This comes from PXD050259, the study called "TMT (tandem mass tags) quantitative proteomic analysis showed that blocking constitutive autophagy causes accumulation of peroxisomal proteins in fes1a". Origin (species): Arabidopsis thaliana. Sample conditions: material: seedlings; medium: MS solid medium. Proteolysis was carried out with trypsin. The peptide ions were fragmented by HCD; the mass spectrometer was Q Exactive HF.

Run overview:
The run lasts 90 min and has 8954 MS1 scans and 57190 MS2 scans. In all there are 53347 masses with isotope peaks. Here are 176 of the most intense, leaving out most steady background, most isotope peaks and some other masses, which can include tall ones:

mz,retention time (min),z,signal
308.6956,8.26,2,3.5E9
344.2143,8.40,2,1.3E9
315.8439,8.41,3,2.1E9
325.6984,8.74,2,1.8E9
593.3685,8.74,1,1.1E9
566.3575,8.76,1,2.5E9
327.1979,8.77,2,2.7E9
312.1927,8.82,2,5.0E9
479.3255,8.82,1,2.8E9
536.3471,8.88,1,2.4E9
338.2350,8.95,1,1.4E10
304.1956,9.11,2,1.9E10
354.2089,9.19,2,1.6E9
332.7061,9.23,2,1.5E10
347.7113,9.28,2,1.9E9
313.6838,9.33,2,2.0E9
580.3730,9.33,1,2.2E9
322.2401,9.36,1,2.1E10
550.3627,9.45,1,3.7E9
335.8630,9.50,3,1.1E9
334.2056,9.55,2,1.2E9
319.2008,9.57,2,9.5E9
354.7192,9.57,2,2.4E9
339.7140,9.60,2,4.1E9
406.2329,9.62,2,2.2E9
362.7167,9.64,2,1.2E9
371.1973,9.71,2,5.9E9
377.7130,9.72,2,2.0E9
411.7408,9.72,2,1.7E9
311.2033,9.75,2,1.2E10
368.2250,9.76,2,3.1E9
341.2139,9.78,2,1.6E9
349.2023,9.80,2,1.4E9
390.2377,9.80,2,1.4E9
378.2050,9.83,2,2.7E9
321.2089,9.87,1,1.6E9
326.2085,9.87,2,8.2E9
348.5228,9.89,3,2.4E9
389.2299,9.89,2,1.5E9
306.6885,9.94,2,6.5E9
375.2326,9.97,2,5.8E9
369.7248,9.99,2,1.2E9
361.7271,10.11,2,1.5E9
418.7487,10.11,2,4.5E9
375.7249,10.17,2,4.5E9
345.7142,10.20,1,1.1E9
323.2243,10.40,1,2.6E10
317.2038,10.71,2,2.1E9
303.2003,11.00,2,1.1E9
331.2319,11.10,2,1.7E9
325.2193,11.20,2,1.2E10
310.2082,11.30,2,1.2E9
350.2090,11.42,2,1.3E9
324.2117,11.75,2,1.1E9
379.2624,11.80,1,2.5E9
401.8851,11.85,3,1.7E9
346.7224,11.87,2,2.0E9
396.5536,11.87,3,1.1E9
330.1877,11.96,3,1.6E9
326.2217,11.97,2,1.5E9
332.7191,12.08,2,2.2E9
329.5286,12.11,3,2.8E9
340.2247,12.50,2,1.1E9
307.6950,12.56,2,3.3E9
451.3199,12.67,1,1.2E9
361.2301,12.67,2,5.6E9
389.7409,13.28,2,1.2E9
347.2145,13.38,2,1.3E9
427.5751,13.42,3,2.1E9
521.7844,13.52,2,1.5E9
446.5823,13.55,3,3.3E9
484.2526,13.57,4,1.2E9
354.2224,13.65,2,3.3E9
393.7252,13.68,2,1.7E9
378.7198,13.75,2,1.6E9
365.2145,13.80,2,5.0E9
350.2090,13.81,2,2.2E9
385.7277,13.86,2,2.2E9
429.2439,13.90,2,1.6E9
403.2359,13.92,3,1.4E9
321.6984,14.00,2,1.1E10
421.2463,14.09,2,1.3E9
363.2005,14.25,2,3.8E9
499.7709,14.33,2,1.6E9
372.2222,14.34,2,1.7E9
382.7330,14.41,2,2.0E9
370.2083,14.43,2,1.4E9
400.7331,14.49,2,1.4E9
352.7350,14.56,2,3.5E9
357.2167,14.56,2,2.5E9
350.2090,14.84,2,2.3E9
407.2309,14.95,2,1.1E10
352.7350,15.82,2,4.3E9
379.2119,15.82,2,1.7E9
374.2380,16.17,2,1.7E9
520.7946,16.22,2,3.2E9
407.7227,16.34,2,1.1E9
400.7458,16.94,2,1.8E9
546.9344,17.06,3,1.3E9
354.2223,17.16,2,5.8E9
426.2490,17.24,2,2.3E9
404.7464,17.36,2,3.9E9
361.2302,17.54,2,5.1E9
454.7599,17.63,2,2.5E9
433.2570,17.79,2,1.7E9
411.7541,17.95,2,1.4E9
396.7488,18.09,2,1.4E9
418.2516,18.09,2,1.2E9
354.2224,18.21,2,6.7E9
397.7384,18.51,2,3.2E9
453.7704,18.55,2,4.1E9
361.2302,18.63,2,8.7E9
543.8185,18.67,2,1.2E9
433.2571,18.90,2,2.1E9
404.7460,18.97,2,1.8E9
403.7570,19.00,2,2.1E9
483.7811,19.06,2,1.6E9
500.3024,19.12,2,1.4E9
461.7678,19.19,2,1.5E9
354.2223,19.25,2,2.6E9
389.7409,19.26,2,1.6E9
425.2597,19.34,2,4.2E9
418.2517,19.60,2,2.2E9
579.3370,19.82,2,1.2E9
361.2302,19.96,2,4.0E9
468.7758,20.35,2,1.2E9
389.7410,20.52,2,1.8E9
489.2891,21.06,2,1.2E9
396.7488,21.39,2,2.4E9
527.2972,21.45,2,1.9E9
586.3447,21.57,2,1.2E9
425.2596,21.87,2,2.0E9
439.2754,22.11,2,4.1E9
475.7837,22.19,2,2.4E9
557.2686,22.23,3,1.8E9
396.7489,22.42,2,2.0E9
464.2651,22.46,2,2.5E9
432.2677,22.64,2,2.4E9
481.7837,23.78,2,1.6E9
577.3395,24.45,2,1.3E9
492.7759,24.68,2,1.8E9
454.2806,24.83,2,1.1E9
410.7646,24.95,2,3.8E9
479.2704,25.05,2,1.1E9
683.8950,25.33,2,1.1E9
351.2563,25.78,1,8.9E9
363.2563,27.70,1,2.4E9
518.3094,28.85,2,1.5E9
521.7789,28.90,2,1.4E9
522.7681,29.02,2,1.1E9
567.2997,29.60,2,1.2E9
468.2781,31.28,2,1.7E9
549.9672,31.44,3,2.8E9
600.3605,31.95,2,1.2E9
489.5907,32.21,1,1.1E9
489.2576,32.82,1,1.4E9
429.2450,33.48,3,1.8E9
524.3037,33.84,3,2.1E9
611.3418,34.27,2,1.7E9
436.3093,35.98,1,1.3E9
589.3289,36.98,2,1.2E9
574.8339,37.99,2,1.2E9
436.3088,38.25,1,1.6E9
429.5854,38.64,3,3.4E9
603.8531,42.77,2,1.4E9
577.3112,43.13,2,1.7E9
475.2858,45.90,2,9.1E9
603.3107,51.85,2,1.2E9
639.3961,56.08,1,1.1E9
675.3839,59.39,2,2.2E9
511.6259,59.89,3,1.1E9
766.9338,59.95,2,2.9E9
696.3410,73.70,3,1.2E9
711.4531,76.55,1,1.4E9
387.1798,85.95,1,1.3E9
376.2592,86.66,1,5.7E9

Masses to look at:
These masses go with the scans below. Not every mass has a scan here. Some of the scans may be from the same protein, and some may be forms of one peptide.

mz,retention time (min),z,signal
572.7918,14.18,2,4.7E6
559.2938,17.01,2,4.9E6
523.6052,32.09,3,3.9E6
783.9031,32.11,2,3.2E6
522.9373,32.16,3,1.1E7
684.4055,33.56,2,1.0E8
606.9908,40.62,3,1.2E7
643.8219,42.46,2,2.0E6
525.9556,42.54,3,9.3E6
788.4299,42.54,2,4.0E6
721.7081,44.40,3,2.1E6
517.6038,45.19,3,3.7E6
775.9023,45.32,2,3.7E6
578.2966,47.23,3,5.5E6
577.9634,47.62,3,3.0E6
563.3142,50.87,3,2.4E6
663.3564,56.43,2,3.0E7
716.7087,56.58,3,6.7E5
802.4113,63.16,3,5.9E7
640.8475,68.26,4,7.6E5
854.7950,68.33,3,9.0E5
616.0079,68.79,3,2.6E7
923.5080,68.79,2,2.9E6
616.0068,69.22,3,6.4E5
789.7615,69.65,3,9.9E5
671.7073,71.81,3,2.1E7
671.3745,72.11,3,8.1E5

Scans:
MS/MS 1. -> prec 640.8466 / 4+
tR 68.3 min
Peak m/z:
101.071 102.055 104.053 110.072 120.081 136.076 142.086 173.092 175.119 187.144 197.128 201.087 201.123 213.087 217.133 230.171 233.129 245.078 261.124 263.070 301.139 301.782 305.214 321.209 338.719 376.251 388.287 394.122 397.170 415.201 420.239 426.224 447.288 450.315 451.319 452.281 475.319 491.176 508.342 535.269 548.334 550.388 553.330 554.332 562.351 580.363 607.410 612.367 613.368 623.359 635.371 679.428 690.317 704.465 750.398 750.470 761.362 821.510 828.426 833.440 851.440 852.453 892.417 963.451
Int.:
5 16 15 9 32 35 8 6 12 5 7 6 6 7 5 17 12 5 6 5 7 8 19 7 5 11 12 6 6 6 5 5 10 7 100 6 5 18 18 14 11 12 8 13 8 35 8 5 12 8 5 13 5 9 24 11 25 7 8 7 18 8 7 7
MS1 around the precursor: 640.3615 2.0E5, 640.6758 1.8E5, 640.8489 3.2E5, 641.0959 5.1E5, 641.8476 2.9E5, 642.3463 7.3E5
Fragment ions:
- 102.055: imm(E)
- 136.076: imm(Y)
- 305.214: whole tag
- 376.251: b1
- 394.122: int YN[+0.9840]D
- 447.288: b2
- 451.319: y1
- 491.176: int PYN[+0.9840]D
- 548.334: b3
- 562.351: y2-H2O
- 580.363: y2
- 635.371: b4
- 679.428: y3
- 750.398: b5
- 750.470: y4
- 821.510: y5
- 833.440: b6-H2O
- 851.440: b6
Suggested sequence: [+304.2071]-AATSDTLTAPYN[+0.9840]DIAAVEK[+304.2071]
Chance of being right: 80%
Not ruled out: [+304.2071]-AATSDTLTAPYNDIAAVEK[+304.2071] isolated at M+1 (prob. 5%)
Deamidation and a 13C precursor both add about 1 Da.

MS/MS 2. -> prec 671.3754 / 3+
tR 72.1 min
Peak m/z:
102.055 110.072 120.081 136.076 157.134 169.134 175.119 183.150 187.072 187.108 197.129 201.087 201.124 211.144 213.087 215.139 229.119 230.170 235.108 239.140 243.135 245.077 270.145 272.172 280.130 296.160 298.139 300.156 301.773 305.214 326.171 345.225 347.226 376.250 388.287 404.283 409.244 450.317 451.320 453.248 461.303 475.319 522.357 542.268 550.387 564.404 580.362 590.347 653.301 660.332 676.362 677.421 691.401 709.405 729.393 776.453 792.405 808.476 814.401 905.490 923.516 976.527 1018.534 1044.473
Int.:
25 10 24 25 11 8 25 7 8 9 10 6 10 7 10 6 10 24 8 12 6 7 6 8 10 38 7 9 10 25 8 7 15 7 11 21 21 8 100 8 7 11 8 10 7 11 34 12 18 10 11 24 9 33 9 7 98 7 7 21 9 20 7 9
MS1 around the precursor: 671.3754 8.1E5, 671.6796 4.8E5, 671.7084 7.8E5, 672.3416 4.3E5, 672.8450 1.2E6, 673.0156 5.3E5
Fragment ions:
- 102.055: imm(E)
- 300.156: int DLA
- 305.214: whole tag
- 404.283: b1
- 451.320: y1
- 453.248: y5-H2O++
- 475.319: b2
- 580.362: y2
- 590.347: b3
- 691.401: y3-H2O
- 709.405: y3
- 792.405: b5
- 808.476: y4
- 905.490: b6
- 976.527: b7
Suggested sequence: [+304.2071]-VADSDLALDVEEK[+304.2071]
Chance of being right: 99%
Not ruled out: n/a

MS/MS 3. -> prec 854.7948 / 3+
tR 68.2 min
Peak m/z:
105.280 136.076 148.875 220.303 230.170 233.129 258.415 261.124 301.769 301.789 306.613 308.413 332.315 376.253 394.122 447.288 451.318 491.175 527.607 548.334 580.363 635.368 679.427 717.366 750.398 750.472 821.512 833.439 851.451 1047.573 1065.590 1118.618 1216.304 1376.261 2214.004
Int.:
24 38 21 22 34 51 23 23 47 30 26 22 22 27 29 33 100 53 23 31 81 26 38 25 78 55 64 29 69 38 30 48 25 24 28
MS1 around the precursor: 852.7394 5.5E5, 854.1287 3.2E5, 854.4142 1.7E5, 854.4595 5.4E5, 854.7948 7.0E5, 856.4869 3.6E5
Fragment ions:
- 136.076: imm(Y)
- 233.129: int PY-CO
- 261.124: int PY
- 376.253: b1
- 447.288: b2
- 451.318: y1
- 491.175: int PYN[+0.9840]D
- 548.334: b3
- 580.363: y2
- 635.368: b4
- 679.427: y3
- 750.398: b5
- 750.472: y4
- 821.512: y5
- 833.439: b6-H2O
- 851.451: b6
- 1047.573: b8-H2O
- 1065.590: b8
- 1118.618: b9-H2O
Suggested sequence: [+304.2071]-AATSDTLTAPYN[+0.9840]DIAAVEK[+304.2071] isolated at M+2
Chance of being right: 85%
Not ruled out: [+304.2071]-AATSDTLTAPYNDIAAVEK[+304.2071] isolated at M+3 (prob. 5%)
Deamidation and a 13C precursor both add about 1 Da.

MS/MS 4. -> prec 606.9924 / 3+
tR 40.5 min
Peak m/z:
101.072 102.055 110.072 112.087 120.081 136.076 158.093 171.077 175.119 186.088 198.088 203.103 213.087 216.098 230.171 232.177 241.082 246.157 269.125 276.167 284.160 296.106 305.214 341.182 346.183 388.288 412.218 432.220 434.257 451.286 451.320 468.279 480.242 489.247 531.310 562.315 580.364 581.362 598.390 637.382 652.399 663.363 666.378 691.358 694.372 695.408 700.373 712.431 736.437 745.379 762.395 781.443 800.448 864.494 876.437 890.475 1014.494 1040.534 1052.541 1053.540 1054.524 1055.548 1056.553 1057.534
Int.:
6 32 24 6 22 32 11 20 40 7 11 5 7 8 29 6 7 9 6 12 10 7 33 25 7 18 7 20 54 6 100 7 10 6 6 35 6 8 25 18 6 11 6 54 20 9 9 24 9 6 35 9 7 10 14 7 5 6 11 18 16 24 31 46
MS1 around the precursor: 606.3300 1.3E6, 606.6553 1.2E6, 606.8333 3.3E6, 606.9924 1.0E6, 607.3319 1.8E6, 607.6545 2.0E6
Fragment ions:
- 101.072: imm(Q)
- 102.055: imm(E)
- 120.081: imm(F)
- 305.214: whole tag
- 434.257: b1
- 451.320: y1
- 562.315: b2
- 581.362: y2-NH3
- 598.390: y2
- 663.363: a3
- 691.358: b3
- 695.408: y3-NH3
- 712.431: y3
- 762.395: b4
- 876.437: b5
Suggested sequence: [+304.2071]-EQEANTENFK[+304.2071] isolated at M+1
Chance of being right: 99%
Not ruled out: n/a

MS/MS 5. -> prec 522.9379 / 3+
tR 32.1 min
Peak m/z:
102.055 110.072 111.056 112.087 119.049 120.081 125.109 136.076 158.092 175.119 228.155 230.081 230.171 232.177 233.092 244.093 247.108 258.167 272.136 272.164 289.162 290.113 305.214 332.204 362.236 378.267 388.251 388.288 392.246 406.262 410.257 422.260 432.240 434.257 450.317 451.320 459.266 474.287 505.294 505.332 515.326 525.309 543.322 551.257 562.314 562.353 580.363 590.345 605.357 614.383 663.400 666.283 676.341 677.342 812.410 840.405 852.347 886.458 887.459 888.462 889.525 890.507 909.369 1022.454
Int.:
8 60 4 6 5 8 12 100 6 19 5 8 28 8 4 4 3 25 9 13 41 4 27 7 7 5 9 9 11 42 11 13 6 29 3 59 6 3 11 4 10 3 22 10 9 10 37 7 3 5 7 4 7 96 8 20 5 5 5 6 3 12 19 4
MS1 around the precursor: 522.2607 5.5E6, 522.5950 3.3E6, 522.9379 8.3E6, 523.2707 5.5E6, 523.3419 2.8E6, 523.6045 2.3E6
Fragment ions:
- 102.055: imm(E)
- 136.076: imm(Y)
- 244.093: int AGD
- 305.214: whole tag
- 406.262: a1
- 434.257: b1
- 451.320: y1
- 505.294: b2
- 562.314: b3
- 562.353: y2-H2O
- 580.363: y2
- 663.400: y3-CH4SO
- 677.342: b4
- 812.410: a5
- 840.405: b5
Suggested sequence: [+304.2071]-EAGDYM[+15.9949]EK[+304.2071]
Chance of being right: 99%
Not ruled out: n/a

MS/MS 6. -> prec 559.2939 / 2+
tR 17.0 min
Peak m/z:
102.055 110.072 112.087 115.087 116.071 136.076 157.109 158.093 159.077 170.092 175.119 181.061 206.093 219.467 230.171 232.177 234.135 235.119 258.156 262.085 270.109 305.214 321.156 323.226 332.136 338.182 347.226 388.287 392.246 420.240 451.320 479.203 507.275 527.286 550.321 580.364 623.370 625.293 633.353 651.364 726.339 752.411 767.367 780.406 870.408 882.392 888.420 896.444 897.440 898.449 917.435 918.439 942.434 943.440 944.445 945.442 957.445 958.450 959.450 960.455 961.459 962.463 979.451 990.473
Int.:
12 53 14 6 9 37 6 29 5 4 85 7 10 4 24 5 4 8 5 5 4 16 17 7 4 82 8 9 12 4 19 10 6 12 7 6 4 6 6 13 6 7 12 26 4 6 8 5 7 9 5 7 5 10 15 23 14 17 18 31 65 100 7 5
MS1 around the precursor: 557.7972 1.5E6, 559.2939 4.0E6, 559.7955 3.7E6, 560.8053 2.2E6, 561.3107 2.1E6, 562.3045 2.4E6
Fragment ions:
- 102.055: imm(E)
- 112.087: imm(R-NH3)
- 136.076: imm(Y)
- 157.109: y1-H2O
- 158.093: y1-NH3
- 175.119: y1
- 305.214: whole tag
- 321.156: y2-NH3
- 338.182: y2
- 392.246: b1
- 550.321: b3
- 623.370: a4
- 625.293: y5
- 633.353: b4-H2O
- 651.364: b4
- 726.339: y6
- 752.411: a5
- 780.406: b5
Suggested sequence: [+304.2071]-STGTEYR
Chance of being right: 99%
Not ruled out: n/a

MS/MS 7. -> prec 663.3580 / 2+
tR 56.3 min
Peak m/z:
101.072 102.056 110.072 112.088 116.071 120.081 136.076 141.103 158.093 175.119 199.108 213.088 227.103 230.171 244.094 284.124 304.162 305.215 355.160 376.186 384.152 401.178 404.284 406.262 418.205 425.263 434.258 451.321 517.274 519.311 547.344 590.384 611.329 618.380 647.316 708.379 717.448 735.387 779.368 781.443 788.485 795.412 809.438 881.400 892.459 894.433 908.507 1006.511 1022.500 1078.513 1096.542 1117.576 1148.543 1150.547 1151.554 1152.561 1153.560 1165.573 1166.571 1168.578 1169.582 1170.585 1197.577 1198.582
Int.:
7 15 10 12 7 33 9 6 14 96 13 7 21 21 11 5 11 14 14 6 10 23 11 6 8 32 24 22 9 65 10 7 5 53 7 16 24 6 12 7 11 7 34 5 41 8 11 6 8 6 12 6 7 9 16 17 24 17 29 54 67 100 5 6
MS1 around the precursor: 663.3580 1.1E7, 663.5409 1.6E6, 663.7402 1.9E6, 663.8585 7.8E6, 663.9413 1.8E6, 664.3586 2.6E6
Fragment ions:
- 102.056: imm(E)
- 112.088: imm(R-NH3)
- 120.081: imm(F)
- 158.093: y1-NH3
- 175.119: y1
- 304.162: y2
- 305.215: whole tag
- 376.186: int IDF
- 401.178: y3-NH3
- 406.262: a1
- 418.205: y3
- 434.258: b1
- 517.274: y4
- 547.344: b2
- 647.316: y5-NH3
- 779.368: y6
- 781.443: a4
- 809.438: b4
- 892.459: y7
- 908.507: b5
Suggested sequence: [+304.2071]-EIDFVNER
Chance of being right: 99%
Not ruled out: n/a
Looks chimeric with: [+304.2071]-VDVVAPEQC[+57.0215]PEEGRLPDAGPPSPADHLR, 5+, precursor 663.34. Ions: y3 425.263, b2 519.311, y5 611.329, b3 618.380, y6 708.379, b4 717.448, b5 788.485, y7 795.412, y11 1117.576

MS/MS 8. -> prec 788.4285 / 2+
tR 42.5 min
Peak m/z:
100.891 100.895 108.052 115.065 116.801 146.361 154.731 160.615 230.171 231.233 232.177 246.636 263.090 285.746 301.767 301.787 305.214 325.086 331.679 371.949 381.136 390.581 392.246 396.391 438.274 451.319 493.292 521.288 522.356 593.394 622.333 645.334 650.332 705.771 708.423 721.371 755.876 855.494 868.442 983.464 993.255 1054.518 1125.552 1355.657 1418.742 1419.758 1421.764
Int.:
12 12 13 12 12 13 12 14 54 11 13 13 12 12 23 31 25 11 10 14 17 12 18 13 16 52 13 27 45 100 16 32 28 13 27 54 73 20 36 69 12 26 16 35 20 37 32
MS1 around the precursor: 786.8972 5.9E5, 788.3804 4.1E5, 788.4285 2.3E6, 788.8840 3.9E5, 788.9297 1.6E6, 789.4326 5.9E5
Fragment ions:
- 305.214: whole tag
- 392.246: b1
- 451.319: y1
- 493.292: a2
- 521.288: b2
- 522.356: y2
- 593.394: y3
- 622.333: a3
- 650.332: b3
- 708.423: y4
- 721.371: b4
- 855.494: y5
- 868.442: b5
- 983.464: b6
- 1054.518: b7
- 1125.552: b8
Suggested sequence: [+304.2071]-SEEAFN[+0.9840]AAK[+304.2071]
Chance of being right: 99%
Not ruled out: n/a

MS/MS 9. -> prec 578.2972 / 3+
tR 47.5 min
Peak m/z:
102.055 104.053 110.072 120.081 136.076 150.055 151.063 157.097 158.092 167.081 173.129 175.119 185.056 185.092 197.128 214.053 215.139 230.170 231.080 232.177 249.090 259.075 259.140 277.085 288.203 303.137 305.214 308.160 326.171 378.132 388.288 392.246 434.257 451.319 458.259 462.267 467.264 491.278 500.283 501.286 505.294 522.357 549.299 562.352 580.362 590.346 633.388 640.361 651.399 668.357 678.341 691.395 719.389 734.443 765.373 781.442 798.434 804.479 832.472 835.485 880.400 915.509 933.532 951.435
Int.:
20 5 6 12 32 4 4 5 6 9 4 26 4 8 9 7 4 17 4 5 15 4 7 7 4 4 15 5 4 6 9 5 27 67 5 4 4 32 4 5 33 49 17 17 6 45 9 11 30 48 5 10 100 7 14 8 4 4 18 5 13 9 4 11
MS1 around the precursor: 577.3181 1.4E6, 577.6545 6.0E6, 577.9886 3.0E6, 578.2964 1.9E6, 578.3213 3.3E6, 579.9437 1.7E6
Fragment ions:
- 102.055: imm(E)
- 136.076: imm(Y)
- 158.092: y1-NH3
- 175.119: y1
- 288.203: y2
- 305.214: whole tag
- 434.257: b1
- 462.267: y4
- 505.294: b2
- 549.299: y5
- 640.361: a3
- 668.357: b3
- 678.341: y6
- 765.373: y7
- 781.442: b4
- 880.400: y8
- 951.435: y9
Suggested sequence: [+304.2071]-EAYIADSESSSIR isolated at M+1
Chance of being right: 99%
Not ruled out: n/a

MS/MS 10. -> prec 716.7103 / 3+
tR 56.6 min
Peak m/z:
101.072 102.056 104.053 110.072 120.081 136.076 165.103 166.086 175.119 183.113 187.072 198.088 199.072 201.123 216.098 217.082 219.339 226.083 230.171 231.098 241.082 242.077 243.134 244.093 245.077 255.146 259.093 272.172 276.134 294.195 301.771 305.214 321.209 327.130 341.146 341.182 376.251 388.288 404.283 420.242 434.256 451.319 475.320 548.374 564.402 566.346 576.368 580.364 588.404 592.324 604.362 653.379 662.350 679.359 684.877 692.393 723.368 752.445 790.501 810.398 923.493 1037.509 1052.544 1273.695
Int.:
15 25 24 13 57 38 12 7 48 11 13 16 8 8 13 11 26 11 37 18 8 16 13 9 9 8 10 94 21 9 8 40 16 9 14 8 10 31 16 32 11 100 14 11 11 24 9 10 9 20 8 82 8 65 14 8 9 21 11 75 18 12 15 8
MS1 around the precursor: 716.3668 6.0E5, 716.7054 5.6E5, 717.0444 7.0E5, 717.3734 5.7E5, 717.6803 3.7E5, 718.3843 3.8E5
Fragment ions:
- 102.056: imm(E)
- 104.053: imm(M)
- 305.214: whole tag
- 420.242: b1
- 451.319: y1
- 566.346: y2
- 653.379: y3
- 679.359: b4
- 752.445: y4
- 810.398: b5
Suggested sequence: [+304.2071]-N[+0.9840]STAMLEENTVSDK[+304.2071]
Chance of being right: 90%
Not ruled out: n/a

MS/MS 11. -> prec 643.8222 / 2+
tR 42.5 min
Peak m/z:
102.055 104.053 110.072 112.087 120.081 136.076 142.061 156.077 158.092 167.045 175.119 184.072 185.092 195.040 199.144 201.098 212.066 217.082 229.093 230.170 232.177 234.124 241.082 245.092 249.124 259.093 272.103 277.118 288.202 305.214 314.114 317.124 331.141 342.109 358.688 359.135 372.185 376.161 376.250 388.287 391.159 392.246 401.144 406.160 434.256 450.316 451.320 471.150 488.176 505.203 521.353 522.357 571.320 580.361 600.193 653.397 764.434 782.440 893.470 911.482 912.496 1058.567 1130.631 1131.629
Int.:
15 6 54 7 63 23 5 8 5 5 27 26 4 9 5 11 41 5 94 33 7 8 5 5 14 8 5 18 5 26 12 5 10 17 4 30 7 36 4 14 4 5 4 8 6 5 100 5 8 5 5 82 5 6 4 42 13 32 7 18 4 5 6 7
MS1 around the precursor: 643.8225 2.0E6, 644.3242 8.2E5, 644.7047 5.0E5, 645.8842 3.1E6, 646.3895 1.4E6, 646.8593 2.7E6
Fragment ions:
- 102.055: imm(E)
- 104.053: imm(M)
- 120.081: imm(F)
- 201.098: a2
- 212.066: b2-NH3
- 229.093: b2
- 241.082: int EE-H2O
- 249.124: int FE-CO
- 259.093: int EE
- 277.118: int FE
- 305.214: whole tag
- 359.135: b3-NH3
- 376.161: b3
- 391.159: int NFE
- 406.160: int FEE
- 451.320: y1
- 488.176: b4-NH3
- 505.203: b4
- 522.357: y2
- 653.397: y3
- 764.434: y4-H2O
- 782.440: y4
- 893.470: y5-H2O
- 911.482: y5
Suggested sequence: NNFEEMAK[+304.2071]
Chance of being right: 99%
Not ruled out: n/a

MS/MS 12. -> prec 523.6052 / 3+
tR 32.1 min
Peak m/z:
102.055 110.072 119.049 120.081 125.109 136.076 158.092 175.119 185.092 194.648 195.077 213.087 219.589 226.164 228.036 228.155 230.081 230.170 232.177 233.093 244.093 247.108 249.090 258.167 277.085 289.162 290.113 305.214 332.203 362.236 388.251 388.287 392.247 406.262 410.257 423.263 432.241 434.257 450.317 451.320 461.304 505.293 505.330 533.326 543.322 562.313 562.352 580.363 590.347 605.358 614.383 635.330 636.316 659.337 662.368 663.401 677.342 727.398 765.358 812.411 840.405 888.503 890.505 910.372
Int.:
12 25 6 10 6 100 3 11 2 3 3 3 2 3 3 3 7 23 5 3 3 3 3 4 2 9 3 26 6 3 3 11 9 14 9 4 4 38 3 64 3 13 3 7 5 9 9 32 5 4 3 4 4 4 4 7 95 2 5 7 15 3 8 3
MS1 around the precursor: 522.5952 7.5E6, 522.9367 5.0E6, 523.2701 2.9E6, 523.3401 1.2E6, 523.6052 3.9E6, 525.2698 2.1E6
Fragment ions:
- 102.055: imm(E)
- 136.076: imm(Y)
- 226.164: y1++
- 244.093: int AGD
- 249.090: int M[+15.9949]E-CO
- 277.085: int M[+15.9949]E
- 305.214: whole tag
- 406.262: a1
- 434.257: b1
- 451.320: y1
- 505.293: b2
- 562.313: b3
- 562.352: y2-H2O
- 580.363: y2
- 659.337: b4-H2O
- 663.401: y3-CH4SO
- 677.342: b4
- 727.398: y3
- 812.411: a5
- 840.405: b5
Suggested sequence: [+304.2071]-EAGDYM[+15.9949]EK[+304.2071] isolated at M+2
Chance of being right: 99%
Not ruled out: n/a

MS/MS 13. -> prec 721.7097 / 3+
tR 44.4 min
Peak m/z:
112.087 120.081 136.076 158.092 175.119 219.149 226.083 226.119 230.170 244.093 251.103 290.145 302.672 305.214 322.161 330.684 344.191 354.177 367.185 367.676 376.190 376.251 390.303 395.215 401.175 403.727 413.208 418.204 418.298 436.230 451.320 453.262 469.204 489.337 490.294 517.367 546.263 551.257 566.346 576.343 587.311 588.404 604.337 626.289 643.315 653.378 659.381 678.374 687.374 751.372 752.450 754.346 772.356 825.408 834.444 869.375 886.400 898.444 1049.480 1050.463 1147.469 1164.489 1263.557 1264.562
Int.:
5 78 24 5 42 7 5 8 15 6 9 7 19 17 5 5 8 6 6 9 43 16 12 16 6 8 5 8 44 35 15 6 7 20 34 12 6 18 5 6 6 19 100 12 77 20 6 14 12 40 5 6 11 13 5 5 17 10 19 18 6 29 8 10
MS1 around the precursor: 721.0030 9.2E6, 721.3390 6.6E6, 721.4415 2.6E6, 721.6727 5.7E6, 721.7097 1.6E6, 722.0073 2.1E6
Compared with scan 10, the neutral mass is about 15.00 Da heavier. Shared peaks include that scan's y1, y2, y3 and y4. Moved by the same mass: that scan's b5 to 825.408.
Fragment ions:
- 305.214: whole tag
- 451.320: y1
- 566.346: y2
- 653.378: y3
- 678.374: b4
- 752.450: y4
- 825.408: b5
Suggested sequence: [+304.2071]-NSTAM[+15.9949]LEENTVSDK[+304.2071]
Chance of being right: 90%
Not ruled out: n/a

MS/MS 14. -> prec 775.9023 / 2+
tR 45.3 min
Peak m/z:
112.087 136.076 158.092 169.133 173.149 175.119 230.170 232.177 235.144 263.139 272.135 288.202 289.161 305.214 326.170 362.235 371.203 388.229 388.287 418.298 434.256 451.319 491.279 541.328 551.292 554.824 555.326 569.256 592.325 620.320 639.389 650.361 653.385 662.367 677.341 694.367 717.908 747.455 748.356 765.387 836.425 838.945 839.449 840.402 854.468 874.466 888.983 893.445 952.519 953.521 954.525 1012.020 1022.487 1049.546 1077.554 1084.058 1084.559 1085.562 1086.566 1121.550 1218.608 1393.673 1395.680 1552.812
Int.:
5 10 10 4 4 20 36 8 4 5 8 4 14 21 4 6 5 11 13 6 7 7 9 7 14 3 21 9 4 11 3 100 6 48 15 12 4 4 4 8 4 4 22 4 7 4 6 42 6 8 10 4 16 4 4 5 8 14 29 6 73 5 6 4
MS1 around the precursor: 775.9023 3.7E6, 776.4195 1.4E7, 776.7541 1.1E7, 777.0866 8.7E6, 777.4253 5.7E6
Compared with scan 5, the neutral mass is about 16.00 Da lighter. Shared peaks include scan 5's b1, b4, b5 and y1.
Fragment ions:
- 136.076: imm(Y)
- 305.214: whole tag
- 434.256: b1
- 451.319: y1
- 677.341: b4
- 840.402: b5
- 874.466: y4
Suggested sequence: [+304.2071]-EAGDYMEK[+304.2071]
Chance of being right: 90%
Not ruled out: n/a

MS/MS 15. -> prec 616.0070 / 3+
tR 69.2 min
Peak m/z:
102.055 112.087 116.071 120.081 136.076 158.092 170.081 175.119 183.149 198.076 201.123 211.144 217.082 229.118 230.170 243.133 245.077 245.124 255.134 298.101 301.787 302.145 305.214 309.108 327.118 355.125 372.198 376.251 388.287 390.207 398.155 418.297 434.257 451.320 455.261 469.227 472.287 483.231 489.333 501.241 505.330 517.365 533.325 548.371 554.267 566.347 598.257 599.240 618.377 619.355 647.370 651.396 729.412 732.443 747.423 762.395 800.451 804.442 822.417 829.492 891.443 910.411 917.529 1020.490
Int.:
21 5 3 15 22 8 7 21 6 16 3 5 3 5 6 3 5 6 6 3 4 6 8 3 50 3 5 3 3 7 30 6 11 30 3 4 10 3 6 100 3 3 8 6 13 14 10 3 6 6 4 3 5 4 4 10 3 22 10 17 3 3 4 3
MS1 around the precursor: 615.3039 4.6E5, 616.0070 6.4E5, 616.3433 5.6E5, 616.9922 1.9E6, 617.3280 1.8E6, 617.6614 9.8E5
Fragment ions:
- 102.055: imm(E)
- 136.076: imm(Y)
- 305.214: whole tag
- 376.251: b1
- 451.320: y1
- 489.333: b2
- 566.347: y2
- 618.377: b3
- 729.412: y3
- 747.423: b4
- 800.451: y4
- 804.442: b5
- 917.529: b6
Suggested sequence: [+304.2071]-ALEEGIEAYDK[+304.2071]
Chance of being right: 99%
Not ruled out: n/a
Looks chimeric with: [+304.2071]-EVNDEEPLFPTVR, 3+, precursor 616.99. Ions: y1 175.119, y4 472.287, b2 533.325, y5 619.355, b3 647.370, y6 732.443, b4 762.395, y7 829.492, b5 891.443

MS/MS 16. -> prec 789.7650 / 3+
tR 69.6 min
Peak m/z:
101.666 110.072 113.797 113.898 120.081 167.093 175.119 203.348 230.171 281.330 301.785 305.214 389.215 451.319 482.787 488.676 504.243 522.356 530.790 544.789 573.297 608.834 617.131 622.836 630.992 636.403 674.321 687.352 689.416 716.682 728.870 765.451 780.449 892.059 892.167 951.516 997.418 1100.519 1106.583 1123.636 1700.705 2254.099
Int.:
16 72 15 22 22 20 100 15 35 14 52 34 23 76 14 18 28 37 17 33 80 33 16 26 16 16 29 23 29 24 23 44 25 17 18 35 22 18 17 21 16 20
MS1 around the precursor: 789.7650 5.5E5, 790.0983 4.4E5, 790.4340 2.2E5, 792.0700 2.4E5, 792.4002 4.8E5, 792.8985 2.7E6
Fragment ions:
- 110.072: imm(H)
- 120.081: imm(F)
- 305.214: whole tag
- 451.319: y1
- 522.356: y2
- 544.789: b7++
- 573.297: b8++
- 622.836: b9++
- 636.403: b3
- 687.352: b10++
- 728.870: b11-H2O++
- 765.451: b4
- 780.449: y4
- 951.516: b6
- 1106.583: y7-NH3
- 1123.636: y7
Suggested sequence: [+304.2071]-LAFEEGHGVETLEEAK[+304.2071]
Chance of being right: 99%
Not ruled out: n/a

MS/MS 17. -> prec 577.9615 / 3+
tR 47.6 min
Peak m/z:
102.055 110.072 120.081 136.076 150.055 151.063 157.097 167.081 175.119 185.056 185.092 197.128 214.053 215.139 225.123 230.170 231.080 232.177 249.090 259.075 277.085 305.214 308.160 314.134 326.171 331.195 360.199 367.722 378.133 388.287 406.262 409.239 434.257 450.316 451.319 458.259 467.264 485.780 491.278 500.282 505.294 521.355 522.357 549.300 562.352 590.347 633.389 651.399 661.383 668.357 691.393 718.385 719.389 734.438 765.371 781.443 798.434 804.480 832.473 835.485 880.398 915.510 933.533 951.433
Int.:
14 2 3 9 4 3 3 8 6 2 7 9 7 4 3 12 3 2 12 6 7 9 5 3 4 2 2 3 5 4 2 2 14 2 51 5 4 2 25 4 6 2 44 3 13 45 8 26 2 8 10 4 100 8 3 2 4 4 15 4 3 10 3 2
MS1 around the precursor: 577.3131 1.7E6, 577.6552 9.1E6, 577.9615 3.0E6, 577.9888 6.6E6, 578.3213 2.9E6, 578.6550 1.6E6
Fragment ions:
- 102.055: imm(E)
- 136.076: imm(Y)
- 175.119: y1
- 305.214: whole tag
- 406.262: a1
- 434.257: b1
- 505.294: b2
- 549.300: y5
- 668.357: b3
- 765.371: y7
- 781.443: b4
- 880.398: y8
- 951.433: y9
Suggested sequence: [+304.2071]-EAYIADSESSSIR
Chance of being right: 90%
Not ruled out: n/a
Looks chimeric with: [+304.2071]-EGVEITM[+15.9949]EAK[+304.2071], 3+, precursor 577.65. Ions: y1 451.319, b2 491.278, y2 522.357, b3 590.347, y3 651.399, b4 719.389, y4 798.434, b5 832.473

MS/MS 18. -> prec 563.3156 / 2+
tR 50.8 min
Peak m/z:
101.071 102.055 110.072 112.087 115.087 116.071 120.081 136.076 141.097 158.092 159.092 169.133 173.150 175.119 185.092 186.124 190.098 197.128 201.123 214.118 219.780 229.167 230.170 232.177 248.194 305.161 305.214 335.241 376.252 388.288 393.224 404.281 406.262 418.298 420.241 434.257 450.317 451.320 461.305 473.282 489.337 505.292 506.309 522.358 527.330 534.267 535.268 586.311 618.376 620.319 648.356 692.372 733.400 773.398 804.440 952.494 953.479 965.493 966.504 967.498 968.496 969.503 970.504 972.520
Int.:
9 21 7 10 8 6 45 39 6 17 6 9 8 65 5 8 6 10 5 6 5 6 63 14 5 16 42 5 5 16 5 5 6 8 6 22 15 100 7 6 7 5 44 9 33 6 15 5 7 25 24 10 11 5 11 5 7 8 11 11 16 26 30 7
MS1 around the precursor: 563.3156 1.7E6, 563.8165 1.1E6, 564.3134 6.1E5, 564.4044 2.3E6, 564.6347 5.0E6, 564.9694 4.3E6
Fragment ions:
- 102.055: imm(E)
- 112.087: imm(R-NH3)
- 120.081: imm(F)
- 158.092: y1-NH3
- 175.119: y1
- 305.161: y2-NH3
- 305.214: whole tag
- 393.224: y3
- 406.262: a1
- 434.257: b1
- 505.292: b2
- 506.309: y4
- 620.319: b3
- 692.372: y6
- 733.400: b4
- 804.440: b5
Suggested sequence: [+304.2071]-EADLAFR
Chance of being right: 80%
Not ruled out: something else (prob. 20%)

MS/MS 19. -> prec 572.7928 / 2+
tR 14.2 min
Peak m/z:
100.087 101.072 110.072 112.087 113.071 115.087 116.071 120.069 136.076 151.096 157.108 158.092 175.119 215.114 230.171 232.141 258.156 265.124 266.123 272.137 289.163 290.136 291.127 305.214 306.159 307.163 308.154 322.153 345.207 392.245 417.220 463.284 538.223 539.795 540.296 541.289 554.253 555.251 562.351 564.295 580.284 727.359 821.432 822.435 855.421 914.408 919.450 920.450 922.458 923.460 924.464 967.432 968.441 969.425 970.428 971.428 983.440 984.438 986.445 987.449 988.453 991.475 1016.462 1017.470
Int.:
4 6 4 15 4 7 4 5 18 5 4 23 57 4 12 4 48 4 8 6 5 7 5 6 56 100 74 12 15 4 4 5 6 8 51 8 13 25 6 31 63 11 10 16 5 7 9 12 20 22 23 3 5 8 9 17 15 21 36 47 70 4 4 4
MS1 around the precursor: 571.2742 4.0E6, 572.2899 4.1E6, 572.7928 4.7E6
Fragment ions:
- 101.072: imm(Q)
- 112.087: imm(R-NH3)
- 136.076: imm(Y)
- 157.108: y1-H2O
- 158.092: y1-NH3
- 175.119: y1
- 215.114: y2-NH3
- 232.141: y2
- 272.137: y3-NH3
- 289.163: y3
- 305.214: whole tag
- 417.220: y4
- 564.295: b3
- 580.284: y5
- 727.359: b4
- 855.421: b5
Suggested sequence: [+304.2071]-GSDYQGGR isolated at M+1
Chance of being right: 99%
Not ruled out: n/a

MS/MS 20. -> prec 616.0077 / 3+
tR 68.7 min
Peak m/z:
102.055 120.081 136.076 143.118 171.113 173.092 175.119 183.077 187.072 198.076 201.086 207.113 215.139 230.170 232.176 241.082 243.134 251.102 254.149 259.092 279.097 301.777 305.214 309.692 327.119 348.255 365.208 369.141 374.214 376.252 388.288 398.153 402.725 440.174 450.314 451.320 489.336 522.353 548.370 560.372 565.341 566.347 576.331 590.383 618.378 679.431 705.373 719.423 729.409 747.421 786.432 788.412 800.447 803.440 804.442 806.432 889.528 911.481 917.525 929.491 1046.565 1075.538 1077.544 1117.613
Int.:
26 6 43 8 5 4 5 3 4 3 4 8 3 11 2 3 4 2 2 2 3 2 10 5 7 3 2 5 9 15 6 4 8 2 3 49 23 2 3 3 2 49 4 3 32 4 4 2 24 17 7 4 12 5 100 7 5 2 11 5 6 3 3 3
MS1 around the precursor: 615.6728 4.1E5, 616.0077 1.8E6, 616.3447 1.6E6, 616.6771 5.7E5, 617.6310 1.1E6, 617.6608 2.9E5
Same precursor as scan 15. Recurring here: scan 15's b3, b4, b5, b6, y1, y2, y3 and y4.
Fragment ions:
- 102.055: imm(E)
- 136.076: imm(Y)
- 143.118: int GI-CO
- 171.113: int GI
- 173.092: int EA-CO
- 183.077: int EA-H2O
- 187.072: int EG
- 201.086: int EA
- 215.139: int LE-CO
- 241.082: int EE-H2O
- 243.134: int LE
- 251.102: int YD-CO
- 259.092: int EE
- 279.097: int YD
- 305.214: whole tag
- 348.255: a1
- 365.208: y3++
- 376.252: b1
- 451.320: y1
- 489.336: b2
- 566.347: y2
- 590.383: a3
- 618.378: b3
- 719.423: a4
- 729.409: y3
- 747.421: b4
- 786.432: b5-H2O
- 800.447: y4
- 804.442: b5
- 889.528: a6
- 911.481: y5-H2O
- 917.525: b6
- 929.491: y5
- 1046.565: b7
- 1117.613: b8
Suggested sequence: [+304.2071]-ALEEGIEAYDK[+304.2071]
Chance of being right: 99%
Not ruled out: n/a

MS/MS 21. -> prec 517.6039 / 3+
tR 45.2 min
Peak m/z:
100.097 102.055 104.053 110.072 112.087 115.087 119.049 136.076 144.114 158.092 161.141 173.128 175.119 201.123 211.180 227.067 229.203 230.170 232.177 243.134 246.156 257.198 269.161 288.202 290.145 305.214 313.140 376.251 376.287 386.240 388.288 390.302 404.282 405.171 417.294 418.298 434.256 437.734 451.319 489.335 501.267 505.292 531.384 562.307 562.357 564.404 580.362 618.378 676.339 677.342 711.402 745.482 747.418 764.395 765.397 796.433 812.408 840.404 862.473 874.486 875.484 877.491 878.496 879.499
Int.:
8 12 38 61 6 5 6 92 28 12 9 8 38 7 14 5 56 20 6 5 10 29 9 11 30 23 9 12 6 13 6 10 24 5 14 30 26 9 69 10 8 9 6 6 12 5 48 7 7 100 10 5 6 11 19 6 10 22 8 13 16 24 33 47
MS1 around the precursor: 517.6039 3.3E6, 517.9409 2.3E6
The same neutral mass as scan 14, in a different charge state and at about the same time. Recurring here: scan 14's b1, b4, b5 and y1.
Fragment ions:
- 102.055: imm(E)
- 104.053: imm(M)
- 136.076: imm(Y)
- 305.214: whole tag
- 434.256: b1
- 437.734: y4++
- 451.319: y1
- 505.292: b2
- 562.357: y2-H2O
- 580.362: y2
- 677.342: b4
- 711.402: y3
- 812.408: a5
- 840.404: b5
Suggested sequence: [+304.2071]-EAGDYMEK[+304.2071]
Chance of being right: 99%
Not ruled out: n/a

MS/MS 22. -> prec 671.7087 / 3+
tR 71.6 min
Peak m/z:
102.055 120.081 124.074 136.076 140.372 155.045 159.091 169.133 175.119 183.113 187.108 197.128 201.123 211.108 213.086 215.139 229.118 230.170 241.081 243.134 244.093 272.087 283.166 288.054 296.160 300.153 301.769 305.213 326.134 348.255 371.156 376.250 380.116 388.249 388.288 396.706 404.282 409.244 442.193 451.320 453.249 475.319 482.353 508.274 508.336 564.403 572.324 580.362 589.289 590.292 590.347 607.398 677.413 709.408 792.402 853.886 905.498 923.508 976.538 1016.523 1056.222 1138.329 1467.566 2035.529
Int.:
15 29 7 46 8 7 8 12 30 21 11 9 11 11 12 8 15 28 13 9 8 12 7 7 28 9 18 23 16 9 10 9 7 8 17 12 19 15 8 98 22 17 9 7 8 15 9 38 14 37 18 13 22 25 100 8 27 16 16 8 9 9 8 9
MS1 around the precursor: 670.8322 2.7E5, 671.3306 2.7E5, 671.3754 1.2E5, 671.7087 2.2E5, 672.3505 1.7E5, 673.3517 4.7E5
Fragment ions:
- 102.055: imm(E)
- 300.153: int DLA
- 305.213: whole tag
- 404.282: b1
- 451.320: y1
- 453.249: y5-H2O++
- 475.319: b2
- 580.362: y2
- 590.347: b3
- 709.408: y3
- 792.402: b5
- 905.498: b6
- 923.508: y5
- 976.538: b7
Suggested sequence: [+304.2071]-VADSDLALDVEEK[+304.2071] isolated at M+1
Chance of being right: 99%
Not ruled out: n/a

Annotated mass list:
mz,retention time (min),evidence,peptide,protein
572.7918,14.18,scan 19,[+304.2071]-GSDYQGGR isolated at M+1,SOQ1
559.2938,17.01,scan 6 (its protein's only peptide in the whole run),[+304.2071]-STGTEYR,CuAOgamma2 (rests on one peptide)
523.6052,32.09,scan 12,[+304.2071]-EAGDYM[+15.9949]EK[+304.2071] isolated at M+2,"Dimethylallyl, adenosine tRNA methylthiotransferase (Q8VY70)"
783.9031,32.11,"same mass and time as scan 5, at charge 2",[+304.2071]-EAGDYM[+15.9949]EK[+304.2071],"Dimethylallyl, adenosine tRNA methylthiotransferase (Q8VY70)"
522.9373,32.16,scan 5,[+304.2071]-EAGDYM[+15.9949]EK[+304.2071],"Dimethylallyl, adenosine tRNA methylthiotransferase (Q8VY70)"
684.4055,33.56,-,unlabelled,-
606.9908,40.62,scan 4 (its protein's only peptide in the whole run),[+304.2071]-EQEANTENFK[+304.2071] isolated at M+1,ERF1-1 (rests on one peptide)
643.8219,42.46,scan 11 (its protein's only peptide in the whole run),NNFEEMAK[+304.2071],hypothetical protein (A0A384KCR9) (rests on one peptide)
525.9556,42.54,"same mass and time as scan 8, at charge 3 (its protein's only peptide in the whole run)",[+304.2071]-SEEAFN[+0.9840]AAK[+304.2071],GSA2 (or a close relative) (rests on one peptide)
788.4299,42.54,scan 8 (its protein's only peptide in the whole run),[+304.2071]-SEEAFN[+0.9840]AAK[+304.2071],GSA2 (or a close relative) (rests on one peptide)
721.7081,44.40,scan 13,[+304.2071]-NSTAM[+15.9949]LEENTVSDK[+304.2071],SOQ1
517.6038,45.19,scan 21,[+304.2071]-EAGDYMEK[+304.2071],"Dimethylallyl, adenosine tRNA methylthiotransferase (Q8VY70)"
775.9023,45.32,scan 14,[+304.2071]-EAGDYMEK[+304.2071],"Dimethylallyl, adenosine tRNA methylthiotransferase (Q8VY70)"
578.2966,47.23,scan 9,[+304.2071]-EAYIADSESSSIR isolated at M+1,SOQ1
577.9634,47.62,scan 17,[+304.2071]-EAYIADSESSSIR,SOQ1
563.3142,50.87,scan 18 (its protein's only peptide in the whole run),[+304.2071]-EADLAFR (uncertain),"CYP82F1 (A0A178VUD1), if the peptide is right (rests on one peptide)"
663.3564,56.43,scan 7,[+304.2071]-EIDFVNER,SOQ1
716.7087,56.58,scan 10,[+304.2071]-N[+0.9840]STAMLEENTVSDK[+304.2071],SOQ1
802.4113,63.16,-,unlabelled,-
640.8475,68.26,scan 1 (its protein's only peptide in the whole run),[+304.2071]-AATSDTLTAPYN[+0.9840]DIAAVEK[+304.2071] (uncertain),GSA2 (rests on one peptide)
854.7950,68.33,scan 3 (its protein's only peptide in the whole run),[+304.2071]-AATSDTLTAPYN[+0.9840]DIAAVEK[+304.2071] isolated at M+2,GSA2 (rests on one peptide)
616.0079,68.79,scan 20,[+304.2071]-ALEEGIEAYDK[+304.2071],"Dimethylallyl, adenosine tRNA methylthiotransferase (Q8VY70)"
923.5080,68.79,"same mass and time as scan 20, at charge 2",[+304.2071]-ALEEGIEAYDK[+304.2071],"Dimethylallyl, adenosine tRNA methylthiotransferase (Q8VY70)"
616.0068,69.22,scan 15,[+304.2071]-ALEEGIEAYDK[+304.2071],"Dimethylallyl, adenosine tRNA methylthiotransferase (Q8VY70)"
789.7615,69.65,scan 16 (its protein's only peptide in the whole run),[+304.2071]-LAFEEGHGVETLEEAK[+304.2071],CREG-like beta-barrel domain-containing protein (A0A178VLY9) (rests on one peptide)
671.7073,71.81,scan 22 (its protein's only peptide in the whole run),[+304.2071]-VADSDLALDVEEK[+304.2071] isolated at M+1,ERF1-1 (rests on one peptide)
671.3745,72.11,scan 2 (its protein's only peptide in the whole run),[+304.2071]-VADSDLALDVEEK[+304.2071],ERF1-1 (rests on one peptide)

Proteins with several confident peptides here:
- Scans 1, 3 and 8: 2 peptides of Glutamate-1-semialdehyde 2,1-aminomutase 2, chloroplastic (GSA2, Q42522). These scans cover residues 51-59 and 218-236 of its 472 residues. 1 of the peptides could also come from a close relative.
- Scans 2, 4 and 22: 2 peptides of Eukaryotic peptide chain release factor subunit 1-1 (ERF1-1, Q39097). These scans cover residues 350-372 of its 436 residues.
- Scans 5, 12, 14, 15, 20 and 21: 2 peptides of Dimethylallyl, adenosine tRNA methylthiotransferase (At1g62780, Q8VY70). These scans cover residues 153-163 and 219-226 of its 237 residues.
- Scans 7, 9, 10, 13, 17 and 19: 4 peptides of Protein SUPPRESSOR OF QUENCHING 1, chloroplastic (SOQ1, Q8VZ10). These scans cover residues 299-312, 649-656, 667-674 and 752-764 of its 1055 residues.